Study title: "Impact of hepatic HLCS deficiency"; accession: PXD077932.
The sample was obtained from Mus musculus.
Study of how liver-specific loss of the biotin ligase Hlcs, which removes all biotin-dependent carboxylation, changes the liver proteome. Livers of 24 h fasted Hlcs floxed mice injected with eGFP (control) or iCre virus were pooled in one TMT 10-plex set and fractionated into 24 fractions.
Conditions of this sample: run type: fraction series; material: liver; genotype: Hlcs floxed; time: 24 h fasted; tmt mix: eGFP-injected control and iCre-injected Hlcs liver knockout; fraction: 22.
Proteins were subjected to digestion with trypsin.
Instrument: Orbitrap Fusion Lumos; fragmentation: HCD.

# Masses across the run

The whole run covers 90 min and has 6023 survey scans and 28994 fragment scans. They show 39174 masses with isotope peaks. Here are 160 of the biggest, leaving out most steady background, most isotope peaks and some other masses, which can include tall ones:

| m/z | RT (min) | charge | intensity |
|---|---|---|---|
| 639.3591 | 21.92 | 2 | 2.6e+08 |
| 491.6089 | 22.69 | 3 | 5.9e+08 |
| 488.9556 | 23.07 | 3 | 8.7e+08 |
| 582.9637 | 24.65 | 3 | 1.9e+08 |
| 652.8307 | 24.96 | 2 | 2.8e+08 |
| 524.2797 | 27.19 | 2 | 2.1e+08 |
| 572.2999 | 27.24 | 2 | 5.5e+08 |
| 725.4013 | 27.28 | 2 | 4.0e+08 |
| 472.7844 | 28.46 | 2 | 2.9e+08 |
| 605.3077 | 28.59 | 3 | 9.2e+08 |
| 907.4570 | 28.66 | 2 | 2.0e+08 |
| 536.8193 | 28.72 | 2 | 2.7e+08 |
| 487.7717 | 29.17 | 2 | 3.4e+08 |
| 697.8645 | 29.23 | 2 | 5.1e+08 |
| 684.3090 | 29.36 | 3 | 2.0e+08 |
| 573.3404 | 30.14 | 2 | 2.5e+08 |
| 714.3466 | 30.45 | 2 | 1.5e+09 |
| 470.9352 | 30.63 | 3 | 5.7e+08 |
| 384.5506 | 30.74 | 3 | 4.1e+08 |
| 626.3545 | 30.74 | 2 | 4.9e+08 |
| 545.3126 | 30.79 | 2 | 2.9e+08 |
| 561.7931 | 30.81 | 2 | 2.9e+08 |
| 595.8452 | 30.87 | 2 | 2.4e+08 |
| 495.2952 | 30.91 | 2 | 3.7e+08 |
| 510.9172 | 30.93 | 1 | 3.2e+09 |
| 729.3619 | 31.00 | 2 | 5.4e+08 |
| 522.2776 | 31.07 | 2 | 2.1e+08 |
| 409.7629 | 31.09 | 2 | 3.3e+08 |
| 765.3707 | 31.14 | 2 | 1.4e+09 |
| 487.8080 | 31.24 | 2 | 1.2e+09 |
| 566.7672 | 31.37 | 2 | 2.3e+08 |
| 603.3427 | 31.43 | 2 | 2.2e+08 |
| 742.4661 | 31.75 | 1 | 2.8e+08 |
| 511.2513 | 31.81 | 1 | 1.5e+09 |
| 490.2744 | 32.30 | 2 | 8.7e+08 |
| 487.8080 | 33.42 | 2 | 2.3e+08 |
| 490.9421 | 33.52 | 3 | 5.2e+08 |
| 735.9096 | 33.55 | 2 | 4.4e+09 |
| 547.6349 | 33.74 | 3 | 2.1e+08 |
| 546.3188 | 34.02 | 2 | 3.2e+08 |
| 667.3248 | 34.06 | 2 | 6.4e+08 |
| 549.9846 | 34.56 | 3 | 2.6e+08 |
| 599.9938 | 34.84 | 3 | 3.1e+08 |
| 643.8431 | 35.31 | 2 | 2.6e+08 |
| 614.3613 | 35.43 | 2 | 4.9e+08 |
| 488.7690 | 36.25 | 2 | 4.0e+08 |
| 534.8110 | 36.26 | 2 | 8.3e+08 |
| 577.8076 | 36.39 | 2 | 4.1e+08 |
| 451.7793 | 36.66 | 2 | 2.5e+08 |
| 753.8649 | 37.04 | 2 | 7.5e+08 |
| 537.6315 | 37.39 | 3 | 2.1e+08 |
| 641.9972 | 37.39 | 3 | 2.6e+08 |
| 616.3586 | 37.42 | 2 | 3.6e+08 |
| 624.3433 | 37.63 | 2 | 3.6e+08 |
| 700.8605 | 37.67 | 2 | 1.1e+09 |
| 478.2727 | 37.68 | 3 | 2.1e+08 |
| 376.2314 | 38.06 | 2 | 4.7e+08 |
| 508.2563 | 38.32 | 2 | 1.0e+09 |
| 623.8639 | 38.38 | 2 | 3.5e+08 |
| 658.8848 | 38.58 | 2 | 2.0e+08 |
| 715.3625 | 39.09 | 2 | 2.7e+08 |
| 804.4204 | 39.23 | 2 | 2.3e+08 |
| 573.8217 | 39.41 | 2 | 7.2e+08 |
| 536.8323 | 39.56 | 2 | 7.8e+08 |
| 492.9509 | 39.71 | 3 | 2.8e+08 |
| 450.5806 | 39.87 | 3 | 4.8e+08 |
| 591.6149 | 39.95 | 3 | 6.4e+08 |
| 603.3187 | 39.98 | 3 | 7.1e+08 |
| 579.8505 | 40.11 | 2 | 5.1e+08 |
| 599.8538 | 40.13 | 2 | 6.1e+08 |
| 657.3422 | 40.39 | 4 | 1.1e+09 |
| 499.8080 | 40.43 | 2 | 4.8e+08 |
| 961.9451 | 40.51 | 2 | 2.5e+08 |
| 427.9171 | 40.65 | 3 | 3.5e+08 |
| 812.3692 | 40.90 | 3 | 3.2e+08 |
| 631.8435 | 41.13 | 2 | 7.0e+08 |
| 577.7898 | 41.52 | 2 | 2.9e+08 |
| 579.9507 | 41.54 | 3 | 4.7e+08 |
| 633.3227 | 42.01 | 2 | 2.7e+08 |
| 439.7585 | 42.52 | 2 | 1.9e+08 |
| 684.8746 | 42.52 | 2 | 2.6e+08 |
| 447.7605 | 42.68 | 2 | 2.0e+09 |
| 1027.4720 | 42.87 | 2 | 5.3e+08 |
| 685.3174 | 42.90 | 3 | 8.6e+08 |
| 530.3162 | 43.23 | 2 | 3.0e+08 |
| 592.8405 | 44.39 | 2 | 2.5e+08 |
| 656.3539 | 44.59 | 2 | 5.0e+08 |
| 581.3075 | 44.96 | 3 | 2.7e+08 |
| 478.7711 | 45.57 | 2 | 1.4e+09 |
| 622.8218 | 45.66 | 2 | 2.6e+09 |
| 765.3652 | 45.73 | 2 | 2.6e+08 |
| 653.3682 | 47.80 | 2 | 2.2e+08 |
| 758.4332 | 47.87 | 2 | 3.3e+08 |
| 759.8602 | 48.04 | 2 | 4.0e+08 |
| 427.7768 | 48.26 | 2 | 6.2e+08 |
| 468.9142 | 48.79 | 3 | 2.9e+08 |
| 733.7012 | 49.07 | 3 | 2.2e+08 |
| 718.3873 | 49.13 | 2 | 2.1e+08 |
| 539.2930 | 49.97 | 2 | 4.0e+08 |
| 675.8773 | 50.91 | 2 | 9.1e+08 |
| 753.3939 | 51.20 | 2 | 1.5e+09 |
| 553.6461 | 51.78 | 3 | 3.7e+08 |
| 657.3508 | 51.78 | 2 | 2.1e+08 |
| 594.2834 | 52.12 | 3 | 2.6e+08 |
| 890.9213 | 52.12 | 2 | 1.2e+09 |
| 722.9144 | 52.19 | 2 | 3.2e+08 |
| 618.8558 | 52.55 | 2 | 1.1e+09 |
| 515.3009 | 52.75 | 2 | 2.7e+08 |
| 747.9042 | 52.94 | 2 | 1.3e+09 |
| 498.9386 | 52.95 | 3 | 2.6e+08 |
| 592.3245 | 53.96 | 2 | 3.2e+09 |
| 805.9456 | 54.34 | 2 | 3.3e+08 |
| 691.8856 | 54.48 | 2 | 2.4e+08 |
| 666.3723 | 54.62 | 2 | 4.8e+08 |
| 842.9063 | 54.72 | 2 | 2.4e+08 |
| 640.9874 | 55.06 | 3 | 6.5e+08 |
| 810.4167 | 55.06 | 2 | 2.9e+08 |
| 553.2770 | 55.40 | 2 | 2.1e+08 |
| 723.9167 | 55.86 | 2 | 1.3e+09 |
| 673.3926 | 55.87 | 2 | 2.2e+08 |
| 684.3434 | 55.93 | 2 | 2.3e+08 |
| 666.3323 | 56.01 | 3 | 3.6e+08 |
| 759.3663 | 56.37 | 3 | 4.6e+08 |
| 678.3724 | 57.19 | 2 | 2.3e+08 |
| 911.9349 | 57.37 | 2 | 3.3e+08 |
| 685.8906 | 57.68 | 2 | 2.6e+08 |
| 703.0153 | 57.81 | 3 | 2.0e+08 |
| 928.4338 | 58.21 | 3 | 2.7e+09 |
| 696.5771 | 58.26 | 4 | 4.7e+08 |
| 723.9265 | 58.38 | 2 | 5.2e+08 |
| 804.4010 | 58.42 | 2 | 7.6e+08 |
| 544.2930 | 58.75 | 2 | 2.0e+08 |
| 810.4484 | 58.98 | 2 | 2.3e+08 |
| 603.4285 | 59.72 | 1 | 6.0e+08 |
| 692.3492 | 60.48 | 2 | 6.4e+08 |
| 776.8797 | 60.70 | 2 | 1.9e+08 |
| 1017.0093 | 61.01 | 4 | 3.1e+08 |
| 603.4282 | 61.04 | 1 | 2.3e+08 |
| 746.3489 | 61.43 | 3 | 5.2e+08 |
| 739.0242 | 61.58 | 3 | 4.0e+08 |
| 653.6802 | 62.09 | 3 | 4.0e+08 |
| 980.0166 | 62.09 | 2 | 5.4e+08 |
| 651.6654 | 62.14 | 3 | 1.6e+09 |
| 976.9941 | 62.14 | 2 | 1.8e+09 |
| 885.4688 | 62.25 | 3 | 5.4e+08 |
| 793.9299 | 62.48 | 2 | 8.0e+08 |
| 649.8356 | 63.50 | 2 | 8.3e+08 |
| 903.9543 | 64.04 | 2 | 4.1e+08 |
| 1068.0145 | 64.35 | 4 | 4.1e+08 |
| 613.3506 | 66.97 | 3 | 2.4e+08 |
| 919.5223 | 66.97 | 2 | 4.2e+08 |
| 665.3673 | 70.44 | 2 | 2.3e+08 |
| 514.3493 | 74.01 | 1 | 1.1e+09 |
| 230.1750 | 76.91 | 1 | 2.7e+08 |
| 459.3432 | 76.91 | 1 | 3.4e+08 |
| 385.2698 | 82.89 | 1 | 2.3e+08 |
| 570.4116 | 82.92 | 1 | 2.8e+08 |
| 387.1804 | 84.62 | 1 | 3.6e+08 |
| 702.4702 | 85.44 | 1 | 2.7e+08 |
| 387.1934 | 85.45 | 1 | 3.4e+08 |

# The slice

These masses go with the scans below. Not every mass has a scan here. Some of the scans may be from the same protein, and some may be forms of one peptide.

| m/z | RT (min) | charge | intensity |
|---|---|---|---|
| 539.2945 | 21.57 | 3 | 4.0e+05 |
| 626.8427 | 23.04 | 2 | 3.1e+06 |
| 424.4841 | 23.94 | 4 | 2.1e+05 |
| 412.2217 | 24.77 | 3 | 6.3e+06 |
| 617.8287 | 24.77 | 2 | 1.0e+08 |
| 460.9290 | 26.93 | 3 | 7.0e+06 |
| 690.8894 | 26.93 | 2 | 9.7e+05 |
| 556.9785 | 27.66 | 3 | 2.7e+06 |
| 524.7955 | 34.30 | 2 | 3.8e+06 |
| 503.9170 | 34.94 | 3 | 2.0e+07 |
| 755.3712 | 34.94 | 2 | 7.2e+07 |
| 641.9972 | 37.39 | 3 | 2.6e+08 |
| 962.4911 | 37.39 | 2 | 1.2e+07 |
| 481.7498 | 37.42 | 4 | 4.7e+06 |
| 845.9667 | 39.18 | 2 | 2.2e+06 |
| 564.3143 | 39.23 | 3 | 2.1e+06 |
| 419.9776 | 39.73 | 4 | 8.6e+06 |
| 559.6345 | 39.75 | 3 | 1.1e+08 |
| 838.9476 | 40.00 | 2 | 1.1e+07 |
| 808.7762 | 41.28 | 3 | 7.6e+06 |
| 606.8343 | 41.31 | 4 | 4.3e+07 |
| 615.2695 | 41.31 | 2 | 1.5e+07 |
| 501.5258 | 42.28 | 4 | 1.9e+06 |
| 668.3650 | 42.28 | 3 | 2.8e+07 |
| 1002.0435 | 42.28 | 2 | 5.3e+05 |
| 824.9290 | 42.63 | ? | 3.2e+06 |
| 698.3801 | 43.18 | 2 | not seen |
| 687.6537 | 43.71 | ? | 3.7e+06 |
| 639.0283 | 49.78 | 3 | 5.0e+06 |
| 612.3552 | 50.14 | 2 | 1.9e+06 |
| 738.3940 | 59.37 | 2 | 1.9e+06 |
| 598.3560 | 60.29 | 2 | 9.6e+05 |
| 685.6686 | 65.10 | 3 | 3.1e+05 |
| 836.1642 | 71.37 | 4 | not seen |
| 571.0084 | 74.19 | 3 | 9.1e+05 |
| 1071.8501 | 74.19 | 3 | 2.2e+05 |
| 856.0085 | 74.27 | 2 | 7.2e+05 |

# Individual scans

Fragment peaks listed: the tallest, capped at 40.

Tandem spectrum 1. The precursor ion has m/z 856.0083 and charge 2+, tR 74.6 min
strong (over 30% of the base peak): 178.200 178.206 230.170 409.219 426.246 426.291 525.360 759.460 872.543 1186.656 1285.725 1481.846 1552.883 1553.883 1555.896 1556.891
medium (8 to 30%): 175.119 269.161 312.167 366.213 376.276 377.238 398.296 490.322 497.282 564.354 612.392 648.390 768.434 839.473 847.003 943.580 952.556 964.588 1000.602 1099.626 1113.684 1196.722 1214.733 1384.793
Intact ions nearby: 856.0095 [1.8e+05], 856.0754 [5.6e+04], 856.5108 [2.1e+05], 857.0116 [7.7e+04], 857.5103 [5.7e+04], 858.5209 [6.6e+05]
Proposed peptide: [+229.1629]-PVVSFIAGITAPPGR, 0.99
Fragment matches: y1 at 175.119, y4 at 426.246, y5 at 497.282, y8 at 768.434, y9 at 839.473, y10 at 952.556, y11 at 1099.626, y12 at 1186.656, y13 at 1285.725, y14 at 1384.793, b2 at 426.291, b3 at 525.360, b4 at 612.392, b5 at 759.460, b6 at 872.543, b7 at 943.580, b8 at 1000.602, b9 at 1113.684, b10 at 1214.733, y3-NH3 at 312.167, y4-NH3 at 409.219, b10-H2O at 1196.722, a2 at 398.296, precursor-H2O++ at 847.003, tag ion at 230.170

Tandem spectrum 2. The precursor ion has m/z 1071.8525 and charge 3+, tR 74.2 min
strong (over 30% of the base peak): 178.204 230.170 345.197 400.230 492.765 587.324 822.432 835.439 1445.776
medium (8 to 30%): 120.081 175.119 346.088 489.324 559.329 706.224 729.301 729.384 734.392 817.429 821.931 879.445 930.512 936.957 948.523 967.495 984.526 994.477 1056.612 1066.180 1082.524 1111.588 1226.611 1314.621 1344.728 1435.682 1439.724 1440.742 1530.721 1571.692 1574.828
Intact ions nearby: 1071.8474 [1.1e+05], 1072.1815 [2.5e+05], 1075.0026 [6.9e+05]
Proposed peptide: [+229.1629]-DLEFTIYDDDDVSPFLDGLEERPQR, 0.99
Fragment matches: y1 at 175.119, y3 at 400.230, y8 at 984.526, y8++ at 492.765, y14++ at 821.931, y15++ at 879.445, y16++ at 936.957, y17++ at 994.477, b1 at 345.197, b3 at 587.324, b4 at 734.392, b5 at 835.439, b6 at 948.523, b7 at 1111.588, b8 at 1226.611, b11 at 1571.692, y8-NH3 at 967.495, y9-NH3 at 1082.524, y12-NH3 at 1439.724, b5-H2O at 817.429, b6-H2O at 930.512, a3 at 559.329, precursor-NH3+++ at 1066.180, internal DDD at 346.088, immonium F at 120.081, tag ion at 230.170, y14++ 13C at 822.432

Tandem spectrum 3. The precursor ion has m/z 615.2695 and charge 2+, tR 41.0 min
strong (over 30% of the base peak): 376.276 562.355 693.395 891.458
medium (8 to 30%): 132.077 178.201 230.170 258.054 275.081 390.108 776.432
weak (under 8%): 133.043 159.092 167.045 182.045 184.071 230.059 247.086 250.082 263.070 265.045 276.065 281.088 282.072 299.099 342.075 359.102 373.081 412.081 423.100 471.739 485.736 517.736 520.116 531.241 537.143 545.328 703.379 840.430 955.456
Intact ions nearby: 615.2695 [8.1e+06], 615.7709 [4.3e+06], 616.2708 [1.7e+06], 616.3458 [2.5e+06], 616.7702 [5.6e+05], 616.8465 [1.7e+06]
Proposed peptide: NC[+57.0215]DM[+15.9949]MWK[+229.1629], 0.99
Fragment matches: y1 at 376.276, y2 at 562.355, y3 at 693.395, y4 at 840.430, y5 at 955.456, b2 at 275.081, b3 at 390.108, b4 at 537.143, y2-NH3 at 545.328, y4-CH4SO at 776.432, y5-CH4SO at 891.458, b2-NH3 at 258.054, b3-NH3 at 373.081, b4-NH3 at 520.116, a2 at 247.086, internal DM[+15.9949] at 263.070, internal C[+57.0215]D at 276.065, internal C[+57.0215]DM[+15.9949] at 423.100, immonium C(cam) at 133.043, immonium W at 159.092, tag ion at 230.170

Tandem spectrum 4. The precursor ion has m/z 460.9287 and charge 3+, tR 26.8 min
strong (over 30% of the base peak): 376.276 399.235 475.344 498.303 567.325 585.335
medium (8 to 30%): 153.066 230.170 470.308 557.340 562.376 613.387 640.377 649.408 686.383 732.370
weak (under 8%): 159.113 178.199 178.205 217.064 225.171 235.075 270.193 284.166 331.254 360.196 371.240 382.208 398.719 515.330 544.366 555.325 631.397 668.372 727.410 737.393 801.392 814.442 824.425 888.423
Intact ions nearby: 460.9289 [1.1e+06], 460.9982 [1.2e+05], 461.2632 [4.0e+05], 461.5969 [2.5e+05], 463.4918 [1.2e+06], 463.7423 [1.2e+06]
Proposed peptide: RIEVSM[+15.9949]SSVK[+229.1629], 0.99
Fragment matches: y1 at 376.276, y2 at 475.344, y3 at 562.376, y4 at 649.408, b2 at 270.193, b3 at 399.235, b4 at 498.303, b5 at 585.335, b6 at 732.370, y3-H2O at 544.366, y4-H2O at 631.397, b3-NH3 at 382.208, b5-H2O at 567.325, b5-H2O++ at 284.166, b6-CH4SO at 668.372, b7-H2O at 801.392, b8-H2O at 888.423, a3 at 371.240, a4 at 470.308, a5 at 557.340, internal SM[+15.9949]-H2O at 217.064, internal SM[+15.9949] at 235.075, tag ion at 230.170

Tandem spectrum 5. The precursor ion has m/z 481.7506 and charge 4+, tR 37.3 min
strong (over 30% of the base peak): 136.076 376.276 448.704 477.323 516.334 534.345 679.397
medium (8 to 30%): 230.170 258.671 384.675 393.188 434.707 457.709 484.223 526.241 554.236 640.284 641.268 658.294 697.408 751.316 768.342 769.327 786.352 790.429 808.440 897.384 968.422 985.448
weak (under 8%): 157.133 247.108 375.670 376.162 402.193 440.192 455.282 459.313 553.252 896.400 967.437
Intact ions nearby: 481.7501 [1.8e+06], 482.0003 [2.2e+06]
Proposed peptide: QGTFHSQQALEYGTK[+229.1629], 0.99
Fragment matches: y1 at 376.276, y2 at 477.323, y3 at 534.345, y4 at 697.408, b6 at 658.294, b7 at 786.352, b8++ at 457.709, b9 at 985.448, y2-H2O at 459.313, y3-H2O at 516.334, y3-H2O++ at 258.671, y4-H2O at 679.397, y5-H2O at 808.440, b5-H2O at 553.252, b5-NH3 at 554.236, b6-H2O at 640.284, b6-NH3 at 641.268, b7-H2O at 768.342, b7-NH3 at 769.327, b7-H2O++ at 384.675, b8-H2O at 896.400, b8-NH3 at 897.384, b8-H2O++ at 448.704, b9-H2O at 967.437, b9-NH3 at 968.422, b9-H2O++ at 484.223, immonium Y at 136.076, tag ion at 230.170

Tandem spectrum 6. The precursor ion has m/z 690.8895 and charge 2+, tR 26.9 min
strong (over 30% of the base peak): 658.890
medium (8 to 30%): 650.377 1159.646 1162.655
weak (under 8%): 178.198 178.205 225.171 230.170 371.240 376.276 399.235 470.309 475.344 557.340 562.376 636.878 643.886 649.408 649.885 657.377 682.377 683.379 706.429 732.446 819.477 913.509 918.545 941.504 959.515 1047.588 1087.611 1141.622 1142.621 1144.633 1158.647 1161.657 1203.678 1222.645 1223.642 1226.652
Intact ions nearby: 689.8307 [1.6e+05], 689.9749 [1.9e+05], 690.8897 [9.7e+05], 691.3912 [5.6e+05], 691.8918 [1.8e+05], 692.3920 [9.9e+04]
The same neutral mass as scan 4, in a different charge state and at about the same time. Shared peaks include scan 4's b3, y1, y2, y3 and y4.
Proposed peptide: RIEVSM[+15.9949]SSVK[+229.1629], 0.85 or anything else, 0.15
Fragment matches: y1 at 376.276, y2 at 475.344, y3 at 562.376, y4 at 649.408, b3 at 399.235, y5-CH4SO at 732.446, y6-CH4SO at 819.477, y7-CH4SO at 918.545, y8-CH4SO at 1047.588, b9-CH4SO at 941.504, a3 at 371.240, precursor-CH4SO++ at 658.890, precursor-NH3++ at 682.377, tag ion at 230.170

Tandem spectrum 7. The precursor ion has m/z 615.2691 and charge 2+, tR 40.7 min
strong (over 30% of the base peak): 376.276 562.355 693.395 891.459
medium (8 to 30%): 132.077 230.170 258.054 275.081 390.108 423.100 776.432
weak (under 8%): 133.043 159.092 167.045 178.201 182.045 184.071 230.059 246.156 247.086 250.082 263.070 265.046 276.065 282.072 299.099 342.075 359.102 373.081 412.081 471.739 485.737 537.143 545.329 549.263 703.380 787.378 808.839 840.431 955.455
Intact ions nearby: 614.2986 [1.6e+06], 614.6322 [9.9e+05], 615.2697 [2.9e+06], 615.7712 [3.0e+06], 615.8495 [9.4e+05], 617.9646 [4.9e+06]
Same precursor as scan 3 and at about the same time. Recurring here: that scan's b2, b3, b4, y1, y2, y3, y4 and y5.
Proposed peptide: NC[+57.0215]DM[+15.9949]MWK[+229.1629], 0.99
Fragment matches: y1 at 376.276, y2 at 562.355, y3 at 693.395, y4 at 840.431, y5 at 955.455, b2 at 275.081, b3 at 390.108, b4 at 537.143, y2-NH3 at 545.329, y4-CH4SO at 776.432, y5-CH4SO at 891.459, b2-NH3 at 258.054, b3-NH3 at 373.081, a2 at 247.086, internal DM[+15.9949] at 263.070, internal C[+57.0215]D at 276.065, internal C[+57.0215]DM[+15.9949] at 423.100, immonium C(cam) at 133.043, immonium W at 159.092, tag ion at 230.170

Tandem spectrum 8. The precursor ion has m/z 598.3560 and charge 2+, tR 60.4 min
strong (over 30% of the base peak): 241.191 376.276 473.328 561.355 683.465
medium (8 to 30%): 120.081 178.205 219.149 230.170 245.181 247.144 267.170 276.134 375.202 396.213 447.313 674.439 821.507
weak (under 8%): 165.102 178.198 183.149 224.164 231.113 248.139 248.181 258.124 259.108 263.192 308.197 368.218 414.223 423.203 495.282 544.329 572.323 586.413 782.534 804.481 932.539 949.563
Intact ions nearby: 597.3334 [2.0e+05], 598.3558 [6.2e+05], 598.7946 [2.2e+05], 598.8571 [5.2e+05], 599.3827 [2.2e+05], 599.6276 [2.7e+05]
Proposed peptide: VFQFLNAK[+229.1629], 0.99
Fragment matches: y1 at 376.276, y2 at 447.313, y3 at 561.355, y4 at 674.439, y5 at 821.507, y6 at 949.563, b2 at 247.144, b3 at 375.202, y3-NH3 at 544.329, y5-NH3 at 804.481, y6-NH3 at 932.539, a2 at 219.149, internal FQF at 423.203, immonium F at 120.081, tag ion at 230.170

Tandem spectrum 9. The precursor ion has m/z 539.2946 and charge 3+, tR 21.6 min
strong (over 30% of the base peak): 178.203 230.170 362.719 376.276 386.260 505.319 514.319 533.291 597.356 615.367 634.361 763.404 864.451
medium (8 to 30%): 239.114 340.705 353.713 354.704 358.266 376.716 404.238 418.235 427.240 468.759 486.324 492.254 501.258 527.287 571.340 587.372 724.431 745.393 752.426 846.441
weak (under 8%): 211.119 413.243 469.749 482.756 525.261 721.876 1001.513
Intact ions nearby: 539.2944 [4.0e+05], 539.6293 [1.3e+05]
Proposed peptide: [+229.1629]-GVQTHTEEEK[+229.1629], 0.99
Fragment matches: y1 at 376.276, y2 at 505.319, y3 at 634.361, y4 at 763.404, y5 at 864.451, y6 at 1001.513, y6++ at 501.258, b2 at 386.260, b3 at 514.319, b4 at 615.367, b5 at 752.426, b5++ at 376.716, b6++ at 427.240, y4-H2O at 745.393, y5-H2O at 846.441, y6-H2O++ at 492.254, b4-H2O at 597.356, b6-H2O++ at 418.235, b7-H2O++ at 482.756, a2 at 358.266, a3 at 486.324, a4 at 587.372, a5 at 724.431, precursor-H2O+++ at 533.291, internal TH-CO at 211.119, internal TH at 239.114, tag ion at 230.170

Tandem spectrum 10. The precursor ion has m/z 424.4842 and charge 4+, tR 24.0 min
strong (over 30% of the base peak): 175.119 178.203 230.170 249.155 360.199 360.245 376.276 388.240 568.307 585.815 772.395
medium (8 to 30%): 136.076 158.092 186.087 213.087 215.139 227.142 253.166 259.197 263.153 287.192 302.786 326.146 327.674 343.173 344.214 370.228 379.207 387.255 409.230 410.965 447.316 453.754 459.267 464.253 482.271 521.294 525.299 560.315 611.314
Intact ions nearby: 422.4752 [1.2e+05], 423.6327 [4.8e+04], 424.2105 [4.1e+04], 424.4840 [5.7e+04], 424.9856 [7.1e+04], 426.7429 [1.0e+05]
Proposed peptide: [+229.1629]-GTHELRPDTVGQR, 0.99
Fragment matches: y1 at 175.119, y3 at 360.199, y4 at 459.267, y5 at 560.315, y7 at 772.395, y9++ at 521.294, y10++ at 585.815, b1 at 287.192, b2 at 388.240, b3 at 525.299, b3++ at 263.153, b4++ at 327.674, b8++ at 568.307, b8+++ at 379.207, y1-NH3 at 158.092, y3-NH3 at 343.173, b2-H2O at 370.228, b6-NH3++ at 453.754, a1 at 259.197, a2 at 360.245, internal GQ at 186.087, internal PD at 213.087, internal LRPD at 482.271, tag ion at 230.170

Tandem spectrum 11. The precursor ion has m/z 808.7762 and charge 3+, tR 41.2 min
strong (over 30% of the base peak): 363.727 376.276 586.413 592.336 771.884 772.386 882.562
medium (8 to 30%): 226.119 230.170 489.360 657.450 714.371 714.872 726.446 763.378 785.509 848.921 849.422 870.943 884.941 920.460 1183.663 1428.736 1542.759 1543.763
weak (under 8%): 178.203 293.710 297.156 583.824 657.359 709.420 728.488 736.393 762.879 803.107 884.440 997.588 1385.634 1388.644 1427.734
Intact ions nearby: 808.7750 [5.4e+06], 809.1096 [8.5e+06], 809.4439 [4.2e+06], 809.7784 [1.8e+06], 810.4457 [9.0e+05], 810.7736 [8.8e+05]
Proposed peptide: RK[+229.1629]PDQTLDEDDPGAAPLK[+229.1629], 0.99
Fragment matches: y1 at 376.276, y2 at 489.360, y3 at 586.413, y3++ at 293.710, y4 at 657.450, y5 at 728.488, y6 at 785.509, y7 at 882.562, y8 at 997.588, b4 at 726.446, b4++ at 363.727, b8 at 1183.663, b8++ at 592.336, b10 at 1427.734, b10++ at 714.371, b11 at 1542.759, b11++ at 771.884, b13++ at 848.921, b14++ at 884.440, b4-NH3 at 709.420, b8-NH3++ at 583.824, b11-H2O++ at 762.879, b11-NH3++ at 763.378, precursor-NH3+++ at 803.107, internal PGA at 226.119, internal PGAA at 297.156, tag ion at 230.170, b10++ 13C at 714.872, b11++ 13C at 772.386, b13++ 13C at 849.422, b14++ 13C at 884.941, b10 13C at 1428.736, b11 13C at 1543.763

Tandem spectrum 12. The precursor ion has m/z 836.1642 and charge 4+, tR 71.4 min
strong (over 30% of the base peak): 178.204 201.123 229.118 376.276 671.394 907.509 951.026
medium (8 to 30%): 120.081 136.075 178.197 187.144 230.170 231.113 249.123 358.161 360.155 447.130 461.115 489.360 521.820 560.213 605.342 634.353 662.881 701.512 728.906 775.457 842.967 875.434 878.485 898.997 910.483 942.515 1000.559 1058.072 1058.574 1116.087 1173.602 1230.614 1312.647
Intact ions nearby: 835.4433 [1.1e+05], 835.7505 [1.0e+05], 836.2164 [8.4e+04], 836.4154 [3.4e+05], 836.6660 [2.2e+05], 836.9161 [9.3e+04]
Proposed peptide: DLEFTIYDDDDVSPFLDGLEERPQRK[+229.1629], 0.90
Fragment matches: y1 at 376.276, y6++ at 521.820, y9++ at 671.394, y10++ at 728.906, y13++ at 907.509, y13+++ at 605.342, y14++ at 951.026, y14+++ at 634.353, y15++ at 1000.559, y16++ at 1058.072, y19++ at 1230.614, b2 at 229.118, b3 at 358.161, y9-NH3++ at 662.881, y13-NH3++ at 898.997, y14-NH3++ at 942.515, a2 at 201.123, internal FT-H2O at 231.113, internal FT at 249.123, internal DDDD at 461.115, immonium F at 120.081, immonium Y at 136.075, tag ion at 230.170, y16++ 13C at 1058.574

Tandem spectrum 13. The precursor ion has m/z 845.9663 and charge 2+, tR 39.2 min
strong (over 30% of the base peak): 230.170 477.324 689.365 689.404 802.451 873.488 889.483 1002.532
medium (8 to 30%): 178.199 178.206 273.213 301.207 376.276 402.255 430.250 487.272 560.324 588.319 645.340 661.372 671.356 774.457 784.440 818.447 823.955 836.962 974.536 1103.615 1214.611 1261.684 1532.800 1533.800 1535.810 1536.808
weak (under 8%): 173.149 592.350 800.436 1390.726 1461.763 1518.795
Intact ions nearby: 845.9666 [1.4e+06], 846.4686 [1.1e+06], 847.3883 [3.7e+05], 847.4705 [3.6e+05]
Proposed peptide: [+229.1629]-AEGTTIAEPDTK[+229.1629], 0.99
Fragment matches: y1 at 376.276, y2 at 477.324, y3 at 592.350, y4 at 689.404, y5 at 818.447, y6 at 889.483, y8 at 1103.615, y10 at 1261.684, y11 at 1390.726, b1 at 301.207, b2 at 430.250, b3 at 487.272, b4 at 588.319, b5 at 689.365, b6 at 802.451, b7 at 873.488, b8 at 1002.532, b10 at 1214.611, y5-H2O at 800.436, b5-H2O at 671.356, b6-H2O at 784.440, a1 at 273.213, a2 at 402.255, a4 at 560.324, a5 at 661.372, a6 at 774.457, a8 at 974.536, precursor-H2O++ at 836.962, tag ion at 230.170

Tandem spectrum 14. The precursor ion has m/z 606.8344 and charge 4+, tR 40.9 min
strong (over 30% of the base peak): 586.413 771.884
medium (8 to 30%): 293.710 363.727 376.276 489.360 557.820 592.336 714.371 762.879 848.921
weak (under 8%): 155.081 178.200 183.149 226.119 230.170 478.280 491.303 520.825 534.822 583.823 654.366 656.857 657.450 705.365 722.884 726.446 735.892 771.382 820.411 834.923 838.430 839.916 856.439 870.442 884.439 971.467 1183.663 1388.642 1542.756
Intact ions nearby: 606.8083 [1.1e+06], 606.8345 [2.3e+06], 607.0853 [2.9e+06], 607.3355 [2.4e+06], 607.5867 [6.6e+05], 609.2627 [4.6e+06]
The same neutral mass as scan 11, in a different charge state and at about the same time. The peaks in common include that scan's b11++, b13++, b14++, y1, y2, y3, y3++ and y4.
Proposed peptide: RK[+229.1629]PDQTLDEDDPGAAPLK[+229.1629], 0.99
Fragment matches: y1 at 376.276, y2 at 489.360, y3 at 586.413, y3++ at 293.710, y4 at 657.450, b4 at 726.446, b4++ at 363.727, b6++ at 478.280, b7++ at 534.822, b8 at 1183.663, b8++ at 592.336, b9++ at 656.857, b10++ at 714.371, b11 at 1542.756, b11++ at 771.884, b12++ at 820.411, b13++ at 848.921, b14++ at 884.439, b8-NH3++ at 583.823, b10-H2O++ at 705.365, b11-H2O++ at 762.879, b13-H2O++ at 839.916, internal PG at 155.081, internal PGA at 226.119, tag ion at 230.170

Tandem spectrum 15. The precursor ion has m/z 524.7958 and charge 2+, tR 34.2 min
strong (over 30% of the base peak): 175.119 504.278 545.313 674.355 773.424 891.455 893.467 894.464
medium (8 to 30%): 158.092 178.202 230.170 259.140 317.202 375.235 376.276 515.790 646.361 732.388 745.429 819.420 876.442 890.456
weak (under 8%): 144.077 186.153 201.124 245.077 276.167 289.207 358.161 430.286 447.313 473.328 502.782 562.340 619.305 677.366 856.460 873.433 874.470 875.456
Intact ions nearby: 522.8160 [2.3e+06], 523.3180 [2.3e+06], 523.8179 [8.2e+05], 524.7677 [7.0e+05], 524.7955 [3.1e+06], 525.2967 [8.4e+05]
Proposed peptide: [+229.1629]-SLDEVTR, 0.99
Fragment matches: y1 at 175.119, y2 at 276.167, y3 at 375.235, y4 at 504.278, y5 at 619.305, y6 at 732.388, b1 at 317.202, b2 at 430.286, b3 at 545.313, b4 at 674.355, b5 at 773.424, b6 at 874.470, y1-NH3 at 158.092, y2-NH3 at 259.140, b6-H2O at 856.460, a1 at 289.207, a4 at 646.361, a5 at 745.429, precursor-H2O++ at 515.790, internal VT at 201.124, internal DE at 245.077, internal LDE at 358.161, tag ion at 230.170

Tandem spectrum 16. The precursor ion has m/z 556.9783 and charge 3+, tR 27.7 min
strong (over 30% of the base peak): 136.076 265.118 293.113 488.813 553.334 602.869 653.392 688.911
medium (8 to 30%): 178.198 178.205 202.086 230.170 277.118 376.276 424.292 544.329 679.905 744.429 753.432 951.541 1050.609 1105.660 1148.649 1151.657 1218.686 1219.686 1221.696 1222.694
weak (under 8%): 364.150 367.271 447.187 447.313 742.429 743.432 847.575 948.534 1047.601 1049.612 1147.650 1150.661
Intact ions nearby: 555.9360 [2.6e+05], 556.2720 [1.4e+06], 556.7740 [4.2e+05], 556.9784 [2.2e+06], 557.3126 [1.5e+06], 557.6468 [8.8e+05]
Proposed peptide: YEATVEENK[+229.1629]K[+229.1629], 0.99
Fragment matches: y1 at 376.276, y2++ at 367.271, y3 at 847.575, y3++ at 424.292, y4++ at 488.813, y5 at 1105.660, y5++ at 553.334, y6++ at 602.869, y7++ at 653.392, y8++ at 688.911, y9++ at 753.432, b2 at 293.113, b3 at 364.150, y5-H2O++ at 544.329, y8-H2O++ at 679.905, y9-H2O++ at 744.429, b4-H2O at 447.187, a2 at 265.118, immonium Y at 136.076, tag ion at 230.170

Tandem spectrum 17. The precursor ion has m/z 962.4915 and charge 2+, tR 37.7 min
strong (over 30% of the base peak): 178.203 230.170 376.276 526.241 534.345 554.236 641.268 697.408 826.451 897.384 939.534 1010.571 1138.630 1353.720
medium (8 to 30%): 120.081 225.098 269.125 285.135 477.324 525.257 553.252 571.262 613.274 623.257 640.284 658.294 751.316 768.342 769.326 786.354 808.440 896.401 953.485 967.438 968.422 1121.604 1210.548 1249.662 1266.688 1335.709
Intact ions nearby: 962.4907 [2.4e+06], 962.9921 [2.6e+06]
The same neutral mass as scan 5, at another charge and at about the same time. Shared peaks include that scan's b6, b7, y1, y2, y3 and y4.
Proposed peptide: QGTFHSQQALEYGTK[+229.1629], 0.99
Fragment matches: y1 at 376.276, y2 at 477.324, y3 at 534.345, y4 at 697.408, y5 at 826.451, y6 at 939.534, y7 at 1010.571, y8 at 1138.630, y9 at 1266.688, y10 at 1353.720, b5 at 571.262, b6 at 658.294, b7 at 786.354, y5-H2O at 808.440, y8-NH3 at 1121.604, y9-NH3 at 1249.662, y10-H2O at 1335.709, b3-H2O at 269.125, b5-H2O at 553.252, b5-NH3 at 554.236, b6-H2O at 640.284, b6-NH3 at 641.268, b7-H2O at 768.342, b7-NH3 at 769.326, b8-H2O at 896.401, b8-NH3 at 897.384, b9-H2O at 967.438, b9-NH3 at 968.422, b11-NH3 at 1210.548, precursor-H2O++ at 953.485, internal HS at 225.098, internal FH at 285.135, immonium F at 120.081, tag ion at 230.170

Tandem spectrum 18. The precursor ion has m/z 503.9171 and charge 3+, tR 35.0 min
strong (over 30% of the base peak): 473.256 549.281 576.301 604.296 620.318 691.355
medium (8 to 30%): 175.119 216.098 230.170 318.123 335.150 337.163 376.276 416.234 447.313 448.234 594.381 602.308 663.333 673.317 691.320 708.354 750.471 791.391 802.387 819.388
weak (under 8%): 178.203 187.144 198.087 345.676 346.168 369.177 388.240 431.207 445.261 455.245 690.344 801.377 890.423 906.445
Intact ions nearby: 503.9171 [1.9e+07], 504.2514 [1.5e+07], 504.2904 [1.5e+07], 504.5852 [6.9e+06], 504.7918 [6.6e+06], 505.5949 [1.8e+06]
Proposed peptide: [+229.1629]-GEGMSQAATIC[+57.0215]R, 0.99
Fragment matches: y1 at 175.119, y2 at 335.150, y3 at 448.234, y4 at 549.281, y5 at 620.318, y6 at 691.355, y8 at 906.445, b2 at 416.234, b3 at 473.256, b4 at 604.296, b6 at 819.388, b7 at 890.423, y2-NH3 at 318.123, y3-NH3 at 431.207, y5-H2O at 602.308, y7-NH3 at 802.387, b3-H2O at 455.245, b5-H2O at 673.317, b6-H2O at 801.377, a2 at 388.240, a3 at 445.261, a4 at 576.301, a6 at 791.391, internal SQ-H2O at 198.087, internal SQ at 216.098, tag ion at 230.170

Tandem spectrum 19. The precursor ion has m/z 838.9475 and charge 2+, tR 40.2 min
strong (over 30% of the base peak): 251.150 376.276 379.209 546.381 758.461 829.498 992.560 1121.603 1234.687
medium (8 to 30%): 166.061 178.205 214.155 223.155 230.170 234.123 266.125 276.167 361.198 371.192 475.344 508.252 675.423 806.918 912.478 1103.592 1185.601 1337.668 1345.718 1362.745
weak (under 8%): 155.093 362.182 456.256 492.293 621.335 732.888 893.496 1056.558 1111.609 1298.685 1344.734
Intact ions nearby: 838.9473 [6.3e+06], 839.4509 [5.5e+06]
Proposed peptide: IHQIEYAM[+15.9949]EAVK[+229.1629], 0.99
Fragment matches: y1 at 376.276, y2 at 475.344, y3 at 546.381, y4 at 675.423, y6 at 893.496, y7 at 1056.558, y8 at 1185.601, y9 at 1298.685, b2 at 251.150, b3 at 379.209, b4 at 492.293, b5 at 621.335, y5-CH4SO at 758.461, y6-CH4SO at 829.498, y7-CH4SO at 992.560, y8-CH4SO at 1121.603, y9-CH4SO at 1234.687, y10-CH4SO at 1362.745, b3-H2O at 361.198, b3-NH3 at 362.182, a2 at 223.155, internal HQ at 266.125, internal QIE at 371.192, internal HQIE at 508.252, tag ion at 230.170

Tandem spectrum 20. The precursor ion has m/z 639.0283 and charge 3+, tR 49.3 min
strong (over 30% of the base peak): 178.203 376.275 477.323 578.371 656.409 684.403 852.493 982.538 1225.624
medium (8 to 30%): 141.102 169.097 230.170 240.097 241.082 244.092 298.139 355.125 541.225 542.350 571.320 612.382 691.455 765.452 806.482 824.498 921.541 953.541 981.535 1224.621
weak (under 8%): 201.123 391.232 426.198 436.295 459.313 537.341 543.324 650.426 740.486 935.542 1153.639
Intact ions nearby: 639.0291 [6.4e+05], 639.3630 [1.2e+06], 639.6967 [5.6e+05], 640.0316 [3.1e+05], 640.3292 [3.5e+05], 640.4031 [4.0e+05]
Proposed peptide: ALRETLPAEQDLTTK[+229.1629], 0.99
Fragment matches: y1 at 376.275, y2 at 477.323, y3 at 578.371, y4 at 691.455, y5 at 806.482, b5 at 571.320, b6 at 684.403, b7++ at 391.232, b8 at 852.493, b9 at 981.535, b11 at 1224.621, y2-H2O at 459.313, a5 at 543.324, a6 at 656.409, a8 at 824.498, a9 at 953.541, internal PA-CO at 141.102, internal PA at 169.097, internal QD at 244.092, internal PAE at 298.139, internal PAEQ at 426.198, internal PAEQD at 541.225, tag ion at 230.170

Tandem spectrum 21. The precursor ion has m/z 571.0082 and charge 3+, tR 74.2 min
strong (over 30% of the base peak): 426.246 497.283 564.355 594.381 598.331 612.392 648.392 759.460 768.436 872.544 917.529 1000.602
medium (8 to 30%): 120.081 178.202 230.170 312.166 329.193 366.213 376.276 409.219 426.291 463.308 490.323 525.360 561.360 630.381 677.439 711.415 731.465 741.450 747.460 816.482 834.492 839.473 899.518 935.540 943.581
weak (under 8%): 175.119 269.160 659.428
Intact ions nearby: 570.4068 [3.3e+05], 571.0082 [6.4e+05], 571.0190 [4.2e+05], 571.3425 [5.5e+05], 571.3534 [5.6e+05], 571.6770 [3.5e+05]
Same neutral mass as scan 1, in a different charge state and at about the same time. Recurring here: scan 1's b6, b7, b8, y1, y4, y5, y8 and y9.
Proposed peptide: [+229.1629]-PVVSFIAGITAPPGR, 0.99
Fragment matches: y1 at 175.119, y3 at 329.193, y4 at 426.246, y5 at 497.283, y6 at 598.331, y7 at 711.415, y8 at 768.436, y9 at 839.473, b2 at 426.291, b3 at 525.360, b4 at 612.392, b5 at 759.460, b6 at 872.544, b7 at 943.581, b8 at 1000.602, y3-NH3 at 312.166, y4-NH3 at 409.219, b4-H2O at 594.381, b5-H2O at 741.450, a5 at 731.465, immonium F at 120.081, tag ion at 230.170

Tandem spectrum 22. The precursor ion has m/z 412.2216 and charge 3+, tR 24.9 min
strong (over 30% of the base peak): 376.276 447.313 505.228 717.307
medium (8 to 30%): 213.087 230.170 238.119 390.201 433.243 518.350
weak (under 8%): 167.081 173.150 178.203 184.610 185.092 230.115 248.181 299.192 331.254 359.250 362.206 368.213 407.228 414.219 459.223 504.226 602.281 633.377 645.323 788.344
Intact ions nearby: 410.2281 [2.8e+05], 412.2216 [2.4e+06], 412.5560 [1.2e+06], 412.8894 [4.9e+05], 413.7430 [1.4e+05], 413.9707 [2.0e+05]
Proposed peptide: [+229.1629]-C[+57.0215]DPDAAK[+229.1629], 0.99
Fragment matches: y1 at 376.276, y2 at 447.313, y3 at 518.350, y4 at 633.377, b1 at 390.201, b2 at 505.228, b3 at 602.281, b4 at 717.307, b5 at 788.344, y1-NH3 at 359.250, a1 at 362.206, internal DP-CO at 185.092, internal DP at 213.087, tag ion at 230.170

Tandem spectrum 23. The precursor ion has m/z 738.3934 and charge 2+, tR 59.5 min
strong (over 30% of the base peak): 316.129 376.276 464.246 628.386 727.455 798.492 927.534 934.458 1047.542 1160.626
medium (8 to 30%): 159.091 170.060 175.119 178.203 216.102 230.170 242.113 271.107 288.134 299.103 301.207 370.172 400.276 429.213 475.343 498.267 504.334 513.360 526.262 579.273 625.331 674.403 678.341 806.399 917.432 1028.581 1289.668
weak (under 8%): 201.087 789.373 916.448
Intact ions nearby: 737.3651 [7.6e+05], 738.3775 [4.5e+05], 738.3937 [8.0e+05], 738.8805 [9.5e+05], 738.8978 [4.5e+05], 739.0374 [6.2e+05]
Proposed peptide: [+229.1629]-AVLDVAETGTEAA, 0.99
Fragment matches: b1 at 301.207, b2 at 400.276, b3 at 513.360, b4 at 628.386, b5 at 727.455, b6 at 798.492, b7 at 927.534, b8 at 1028.581, tag ion at 230.170

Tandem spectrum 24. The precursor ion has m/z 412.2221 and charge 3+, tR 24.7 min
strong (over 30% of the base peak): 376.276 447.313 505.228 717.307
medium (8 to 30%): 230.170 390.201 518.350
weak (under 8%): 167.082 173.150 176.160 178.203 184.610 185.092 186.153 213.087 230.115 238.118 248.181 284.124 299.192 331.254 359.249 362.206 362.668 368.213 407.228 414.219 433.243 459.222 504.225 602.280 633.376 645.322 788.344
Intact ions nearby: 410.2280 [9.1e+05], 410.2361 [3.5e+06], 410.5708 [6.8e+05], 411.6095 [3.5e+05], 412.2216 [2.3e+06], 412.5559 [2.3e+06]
Same precursor as scan 22 and at about the same time. The peaks in common include scan 22's b2, b3, b4, b5, y1, y2, y3 and y4.
Proposed peptide: [+229.1629]-C[+57.0215]DPDAAK[+229.1629], 0.99
Fragment matches: y1 at 376.276, y2 at 447.313, y3 at 518.350, y4 at 633.376, b1 at 390.201, b2 at 505.228, b3 at 602.280, b4 at 717.307, b5 at 788.344, y1-NH3 at 359.249, a1 at 362.206, internal DP-CO at 185.092, internal DP at 213.087, internal PDA at 284.124, tag ion at 230.170

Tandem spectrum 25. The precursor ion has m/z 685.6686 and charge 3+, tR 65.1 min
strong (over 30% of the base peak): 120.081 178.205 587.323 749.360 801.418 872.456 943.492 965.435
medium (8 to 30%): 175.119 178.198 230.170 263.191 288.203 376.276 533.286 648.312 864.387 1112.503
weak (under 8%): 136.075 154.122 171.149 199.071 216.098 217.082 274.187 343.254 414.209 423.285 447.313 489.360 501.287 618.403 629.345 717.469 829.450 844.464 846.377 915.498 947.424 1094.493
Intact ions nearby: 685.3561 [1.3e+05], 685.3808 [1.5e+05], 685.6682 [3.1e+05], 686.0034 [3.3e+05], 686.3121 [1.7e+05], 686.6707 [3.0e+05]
Proposed peptide: [+229.1629]-LEDVDAAFTDTDC[+57.0215]VVR, 0.99
Fragment matches: y1 at 175.119, y2 at 274.187, y4 at 533.286, y5 at 648.312, y6 at 749.360, y7 at 864.387, y8 at 965.435, y9 at 1112.503, b1 at 343.254, b3 at 587.323, b5 at 801.418, b6 at 872.456, b7 at 943.492, y7-H2O at 846.377, y8-H2O at 947.424, y9-H2O at 1094.493, a6 at 844.464, a7 at 915.498, internal TD-H2O at 199.071, internal TD at 217.082, immonium F at 120.081, tag ion at 230.170

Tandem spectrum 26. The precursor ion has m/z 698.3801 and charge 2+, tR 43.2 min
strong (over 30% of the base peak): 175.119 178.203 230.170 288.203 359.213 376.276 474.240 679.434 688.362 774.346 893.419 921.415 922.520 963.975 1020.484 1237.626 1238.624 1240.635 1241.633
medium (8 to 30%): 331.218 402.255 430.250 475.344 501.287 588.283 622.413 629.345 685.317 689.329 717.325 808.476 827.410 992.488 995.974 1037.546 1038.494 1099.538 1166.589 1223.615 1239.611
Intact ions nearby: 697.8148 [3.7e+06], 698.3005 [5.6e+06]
Proposed peptide: [+229.1629]-EDNEGFVK[+229.1629], 0.99
Fragment matches: y1 at 376.276, y2 at 475.344, y3 at 622.413, y4 at 679.434, y5 at 808.476, y6 at 922.520, y7 at 1037.546, b1 at 359.213, b2 at 474.240, b3 at 588.283, b4 at 717.325, b5 at 774.346, b6 at 921.415, b7 at 1020.484, a1 at 331.218, a4 at 689.329, a6 at 893.419, a7 at 992.488, tag ion at 230.170

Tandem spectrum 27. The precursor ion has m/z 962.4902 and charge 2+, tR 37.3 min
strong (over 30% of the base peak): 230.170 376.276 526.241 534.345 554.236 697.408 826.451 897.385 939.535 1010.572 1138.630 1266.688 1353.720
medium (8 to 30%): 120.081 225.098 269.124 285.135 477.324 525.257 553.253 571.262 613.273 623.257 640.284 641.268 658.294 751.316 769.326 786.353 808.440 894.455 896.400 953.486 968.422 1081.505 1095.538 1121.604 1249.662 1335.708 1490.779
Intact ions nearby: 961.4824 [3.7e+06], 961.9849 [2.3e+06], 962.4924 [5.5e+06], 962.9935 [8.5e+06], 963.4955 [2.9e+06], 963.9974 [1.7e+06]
The same precursor as scan 17 and at about the same time. The peaks in common include that scan's y3, y4, y5, y6, y7, y8, y9 and y10.
Proposed peptide: QGTFHSQQALEYGTK[+229.1629], 0.99
Fragment matches: y1 at 376.276, y2 at 477.324, y3 at 534.345, y4 at 697.408, y5 at 826.451, y6 at 939.535, y7 at 1010.572, y8 at 1138.630, y9 at 1266.688, y10 at 1353.720, y11 at 1490.779, b5 at 571.262, b6 at 658.294, b7 at 786.353, y5-H2O at 808.440, y8-NH3 at 1121.604, y9-NH3 at 1249.662, y10-H2O at 1335.708, b3-H2O at 269.124, b5-H2O at 553.253, b5-NH3 at 554.236, b6-H2O at 640.284, b6-NH3 at 641.268, b7-NH3 at 769.326, b8-H2O at 896.400, b8-NH3 at 897.385, b9-NH3 at 968.422, b10-NH3 at 1081.505, precursor-H2O++ at 953.486, internal HS at 225.098, internal FH at 285.135, immonium F at 120.081, tag ion at 230.170

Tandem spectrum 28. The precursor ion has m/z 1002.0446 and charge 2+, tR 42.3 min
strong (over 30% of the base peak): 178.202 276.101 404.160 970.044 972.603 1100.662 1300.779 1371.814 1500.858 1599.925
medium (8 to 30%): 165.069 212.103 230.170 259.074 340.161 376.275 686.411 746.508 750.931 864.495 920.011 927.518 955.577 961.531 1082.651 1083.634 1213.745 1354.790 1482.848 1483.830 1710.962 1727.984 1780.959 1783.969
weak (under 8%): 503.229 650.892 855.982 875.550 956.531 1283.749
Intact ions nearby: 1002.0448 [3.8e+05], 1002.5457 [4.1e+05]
Proposed peptide: M[+15.9949]QQVEASLQPETLRK[+229.1629], 0.99
Fragment matches: y1 at 376.275, y4 at 746.508, y5 at 875.550, y6 at 972.603, y7 at 1100.662, y8 at 1213.745, y9 at 1300.779, y9++ at 650.892, y10 at 1371.814, y10++ at 686.411, y11 at 1500.858, y11++ at 750.931, y12 at 1599.925, y13 at 1727.984, y13++ at 864.495, b2 at 276.101, b3 at 404.160, b4 at 503.229, y6-NH3 at 955.577, y7-H2O at 1082.651, y7-NH3 at 1083.634, y9-NH3 at 1283.749, y10-NH3 at 1354.790, y11-H2O at 1482.848, y11-NH3 at 1483.830, y13-NH3 at 1710.962, y13-NH3++ at 855.982, y14-NH3++ at 920.011, b2-CH4SO at 212.103, b2-NH3 at 259.074, b3-CH4SO at 340.161, precursor-CH4SO++ at 970.044, tag ion at 230.170

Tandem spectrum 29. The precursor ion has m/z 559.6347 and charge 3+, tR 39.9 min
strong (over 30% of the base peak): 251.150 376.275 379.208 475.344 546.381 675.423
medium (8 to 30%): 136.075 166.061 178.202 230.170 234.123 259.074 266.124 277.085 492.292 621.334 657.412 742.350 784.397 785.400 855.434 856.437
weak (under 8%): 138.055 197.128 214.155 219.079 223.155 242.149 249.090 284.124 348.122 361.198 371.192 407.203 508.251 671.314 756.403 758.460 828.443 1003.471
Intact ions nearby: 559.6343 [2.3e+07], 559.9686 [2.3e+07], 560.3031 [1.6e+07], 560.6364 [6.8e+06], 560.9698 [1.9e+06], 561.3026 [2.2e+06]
The same neutral mass as scan 19, at another charge and at about the same time. Recurring here: that scan's b2, b3, b4, b5, y1, y2, y3 and y4.
Proposed peptide: IHQIEYAM[+15.9949]EAVK[+229.1629], 0.99
Fragment matches: y1 at 376.275, y2 at 475.344, y3 at 546.381, y4 at 675.423, b2 at 251.150, b3 at 379.208, b4 at 492.292, b5 at 621.334, b6 at 784.397, b7 at 855.434, y4-H2O at 657.412, y5-CH4SO at 758.460, b3-H2O at 361.198, a2 at 223.155, a6 at 756.403, internal QI-CO at 214.155, internal AM[+15.9949] at 219.079, internal QI at 242.149, internal M[+15.9949]E-CO at 249.090, internal M[+15.9949]E-H2O at 259.074, internal HQ at 266.124, internal M[+15.9949]E at 277.085, internal AM[+15.9949]E at 348.122, internal QIE at 371.192, internal HQIE at 508.251, immonium Y at 136.075, tag ion at 230.170

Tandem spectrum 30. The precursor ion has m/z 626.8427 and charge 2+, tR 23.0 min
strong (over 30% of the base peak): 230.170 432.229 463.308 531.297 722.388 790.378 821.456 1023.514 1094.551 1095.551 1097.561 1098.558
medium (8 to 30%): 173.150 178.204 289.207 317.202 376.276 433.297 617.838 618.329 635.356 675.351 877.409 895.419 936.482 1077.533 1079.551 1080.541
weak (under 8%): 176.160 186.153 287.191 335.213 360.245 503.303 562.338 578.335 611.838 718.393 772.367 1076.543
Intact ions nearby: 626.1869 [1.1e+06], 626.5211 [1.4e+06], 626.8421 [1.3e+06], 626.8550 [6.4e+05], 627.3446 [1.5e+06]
Proposed peptide: [+229.1629]-SDVSGDSK[+229.1629], 0.99
Fragment matches: y1 at 376.276, y2 at 463.308, y3 at 578.335, y4 at 635.356, y5 at 722.388, y6 at 821.456, y7 at 936.482, b1 at 317.202, b2 at 432.229, b3 at 531.297, b4 at 618.329, b5 at 675.351, b6 at 790.378, b7 at 877.409, b6-H2O at 772.367, a1 at 289.207, a3 at 503.303, precursor-H2O++ at 617.838, tag ion at 230.170

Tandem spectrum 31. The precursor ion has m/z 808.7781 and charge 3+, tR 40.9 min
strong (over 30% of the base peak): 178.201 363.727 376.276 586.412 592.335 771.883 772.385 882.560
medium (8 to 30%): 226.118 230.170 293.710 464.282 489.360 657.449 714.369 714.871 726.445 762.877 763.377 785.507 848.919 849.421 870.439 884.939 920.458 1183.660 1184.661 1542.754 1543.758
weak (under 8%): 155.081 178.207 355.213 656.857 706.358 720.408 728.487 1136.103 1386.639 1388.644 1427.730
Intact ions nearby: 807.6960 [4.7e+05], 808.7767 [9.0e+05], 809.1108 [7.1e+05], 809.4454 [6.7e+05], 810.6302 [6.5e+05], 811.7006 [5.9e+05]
The same neutral mass as scan 14, at another charge and at about the same time. Recurring here: that scan's b11, b11++, b13++, y1, y2, y3, y3++ and y4.
Proposed peptide: RK[+229.1629]PDQTLDEDDPGAAPLK[+229.1629], 0.99
Fragment matches: y1 at 376.276, y2 at 489.360, y3 at 586.412, y3++ at 293.710, y4 at 657.449, y5 at 728.487, y6 at 785.507, y7 at 882.560, b4 at 726.445, b4++ at 363.727, b8 at 1183.660, b8++ at 592.335, b9++ at 656.857, b10 at 1427.730, b10++ at 714.369, b11 at 1542.754, b11++ at 771.883, b13++ at 848.919, b4-NH3++ at 355.213, b11-H2O++ at 762.877, b11-NH3++ at 763.377, internal PG at 155.081, internal PGA at 226.118, tag ion at 230.170, b10++ 13C at 714.871, b13++ 13C at 849.421, b8 13C at 1184.661, b11 13C at 1543.758

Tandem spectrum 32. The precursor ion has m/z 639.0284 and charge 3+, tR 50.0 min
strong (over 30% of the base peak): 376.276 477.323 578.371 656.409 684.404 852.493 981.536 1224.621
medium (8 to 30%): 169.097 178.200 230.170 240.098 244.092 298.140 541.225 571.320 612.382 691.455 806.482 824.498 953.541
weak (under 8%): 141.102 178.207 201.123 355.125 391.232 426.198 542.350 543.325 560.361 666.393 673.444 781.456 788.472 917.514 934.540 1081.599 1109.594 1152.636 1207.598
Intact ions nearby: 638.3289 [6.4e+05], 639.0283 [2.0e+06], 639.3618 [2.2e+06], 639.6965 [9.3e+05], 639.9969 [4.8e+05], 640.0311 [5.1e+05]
The same precursor as scan 20. The peaks in common include that scan's b8, b9, b11, y1, y2, y3, y4 and y5.
Proposed peptide: ALRETLPAEQDLTTK[+229.1629], 0.99
Fragment matches: y1 at 376.276, y2 at 477.323, y3 at 578.371, y4 at 691.455, y5 at 806.482, y6 at 934.540, b5 at 571.320, b6 at 684.404, b7 at 781.456, b7++ at 391.232, b8 at 852.493, b9 at 981.536, b10 at 1109.594, b11 at 1224.621, y3-H2O at 560.361, y4-H2O at 673.444, y5-H2O at 788.472, y6-NH3 at 917.514, b6-H2O at 666.393, b11-NH3 at 1207.598, a5 at 543.325, a6 at 656.409, a8 at 824.498, a9 at 953.541, a10 at 1081.599, internal PA-CO at 141.102, internal PA at 169.097, internal QD at 244.092, internal PAE at 298.140, internal PAEQ at 426.198, internal PAEQD at 541.225, tag ion at 230.170

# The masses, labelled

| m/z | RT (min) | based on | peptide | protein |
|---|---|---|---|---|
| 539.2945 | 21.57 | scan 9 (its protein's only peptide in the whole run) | [+229.1629]-GVQTHTEEEK[+229.1629] | Fstl1 (rests on one peptide) |
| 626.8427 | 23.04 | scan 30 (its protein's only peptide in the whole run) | [+229.1629]-SDVSGDSK[+229.1629] | Pak1ip1 (rests on one peptide) |
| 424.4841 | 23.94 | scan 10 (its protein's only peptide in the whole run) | [+229.1629]-GTHELRPDTVGQR | Ciart (rests on one peptide) |
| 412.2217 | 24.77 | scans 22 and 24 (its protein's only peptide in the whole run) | [+229.1629]-C[+57.0215]DPDAAK[+229.1629] | Ppa1 (rests on one peptide) |
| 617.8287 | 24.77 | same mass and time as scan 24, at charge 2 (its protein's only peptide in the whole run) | [+229.1629]-C[+57.0215]DPDAAK[+229.1629] | Ppa1 (rests on one peptide) |
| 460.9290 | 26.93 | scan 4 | RIEVSM[+15.9949]SSVK[+229.1629] | Lgals3bp |
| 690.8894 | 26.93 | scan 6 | RIEVSM[+15.9949]SSVK[+229.1629] | Lgals3bp |
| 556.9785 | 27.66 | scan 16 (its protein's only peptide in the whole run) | YEATVEENK[+229.1629]K[+229.1629] | Mycbp (rests on one peptide) |
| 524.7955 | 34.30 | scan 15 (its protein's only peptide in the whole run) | [+229.1629]-SLDEVTR | Plscr2 (rests on one peptide) |
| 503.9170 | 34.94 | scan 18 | [+229.1629]-GEGMSQAATIC[+57.0215]R | Fah |
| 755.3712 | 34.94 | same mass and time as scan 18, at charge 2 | [+229.1629]-GEGMSQAATIC[+57.0215]R | Fah |
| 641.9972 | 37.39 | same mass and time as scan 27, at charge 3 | QGTFHSQQALEYGTK[+229.1629] | Suclg1 |
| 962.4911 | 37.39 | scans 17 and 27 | QGTFHSQQALEYGTK[+229.1629] | Suclg1 |
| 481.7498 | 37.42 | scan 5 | QGTFHSQQALEYGTK[+229.1629] | Suclg1 |
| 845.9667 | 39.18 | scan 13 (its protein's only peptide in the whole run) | [+229.1629]-AEGTTIAEPDTK[+229.1629] | Rcsd1 (rests on one peptide) |
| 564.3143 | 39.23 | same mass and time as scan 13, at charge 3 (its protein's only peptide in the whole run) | [+229.1629]-AEGTTIAEPDTK[+229.1629] | Rcsd1 (rests on one peptide) |
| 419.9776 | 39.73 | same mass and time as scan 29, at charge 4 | IHQIEYAM[+15.9949]EAVK[+229.1629] | Psma1 |
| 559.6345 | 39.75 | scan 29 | IHQIEYAM[+15.9949]EAVK[+229.1629] | Psma1 |
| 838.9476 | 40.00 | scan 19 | IHQIEYAM[+15.9949]EAVK[+229.1629] | Psma1 |
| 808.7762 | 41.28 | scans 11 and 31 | RK[+229.1629]PDQTLDEDDPGAAPLK[+229.1629] | Bsg |
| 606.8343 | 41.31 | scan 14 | RK[+229.1629]PDQTLDEDDPGAAPLK[+229.1629] | Bsg |
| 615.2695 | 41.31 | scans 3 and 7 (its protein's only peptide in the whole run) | NC[+57.0215]DM[+15.9949]MWK[+229.1629] | Qdpr (rests on one peptide) |
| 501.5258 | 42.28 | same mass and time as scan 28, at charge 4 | M[+15.9949]QQVEASLQPETLRK[+229.1629] | Serpina3k (or a close relative) |
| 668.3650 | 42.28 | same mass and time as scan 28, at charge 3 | M[+15.9949]QQVEASLQPETLRK[+229.1629] | Serpina3k (or a close relative) |
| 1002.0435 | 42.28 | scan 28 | M[+15.9949]QQVEASLQPETLRK[+229.1629] | Serpina3k (or a close relative) |
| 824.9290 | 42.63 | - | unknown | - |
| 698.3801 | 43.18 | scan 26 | [+229.1629]-EDNEGFVK[+229.1629] | Spag9 |
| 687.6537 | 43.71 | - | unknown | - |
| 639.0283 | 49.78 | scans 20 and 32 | ALRETLPAEQDLTTK[+229.1629] | Psma1 |
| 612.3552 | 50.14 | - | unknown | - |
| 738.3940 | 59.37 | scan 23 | [+229.1629]-AVLDVAETGTEAA | Serpina3k (or a close relative) |
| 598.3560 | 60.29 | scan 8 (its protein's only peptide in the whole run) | VFQFLNAK[+229.1629] | Rpl24 (rests on one peptide) |
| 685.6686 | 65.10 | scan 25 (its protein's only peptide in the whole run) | [+229.1629]-LEDVDAAFTDTDC[+57.0215]VVR | Usp19 (rests on one peptide) |
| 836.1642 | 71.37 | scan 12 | DLEFTIYDDDDVSPFLDGLEERPQRK[+229.1629] | Psma1 |
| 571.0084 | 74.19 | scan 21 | [+229.1629]-PVVSFIAGITAPPGR | Suclg1 |
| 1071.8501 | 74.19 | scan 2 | [+229.1629]-DLEFTIYDDDDVSPFLDGLEERPQR | Psma1 |
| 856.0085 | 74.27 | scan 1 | [+229.1629]-PVVSFIAGITAPPGR | Suclg1 |

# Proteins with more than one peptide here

- Scans 1, 5, 17, 21 and 27: 2 peptides of Succinate--CoA ligase [ADP/GDP-forming] subunit alpha, mitochondrial (Suclg1, Q9WUM5). These scans cover residues 67-81 and 281-295 of its 346 residues.
- Scans 2, 12, 19, 20, 29 and 32: 4 peptides of Proteasome subunit alpha type-1 (Psma1, Q9R1P4). These scans cover residues 19-30, 194-208 and 218-243 of its 263 residues.
- Scans 23 and 28: 2 peptides of Serine protease inhibitor A3K (Serpina3k, P07759). These scans cover residues 283-297 and 361-373 of its 418 residues. Each could also come from a close relative.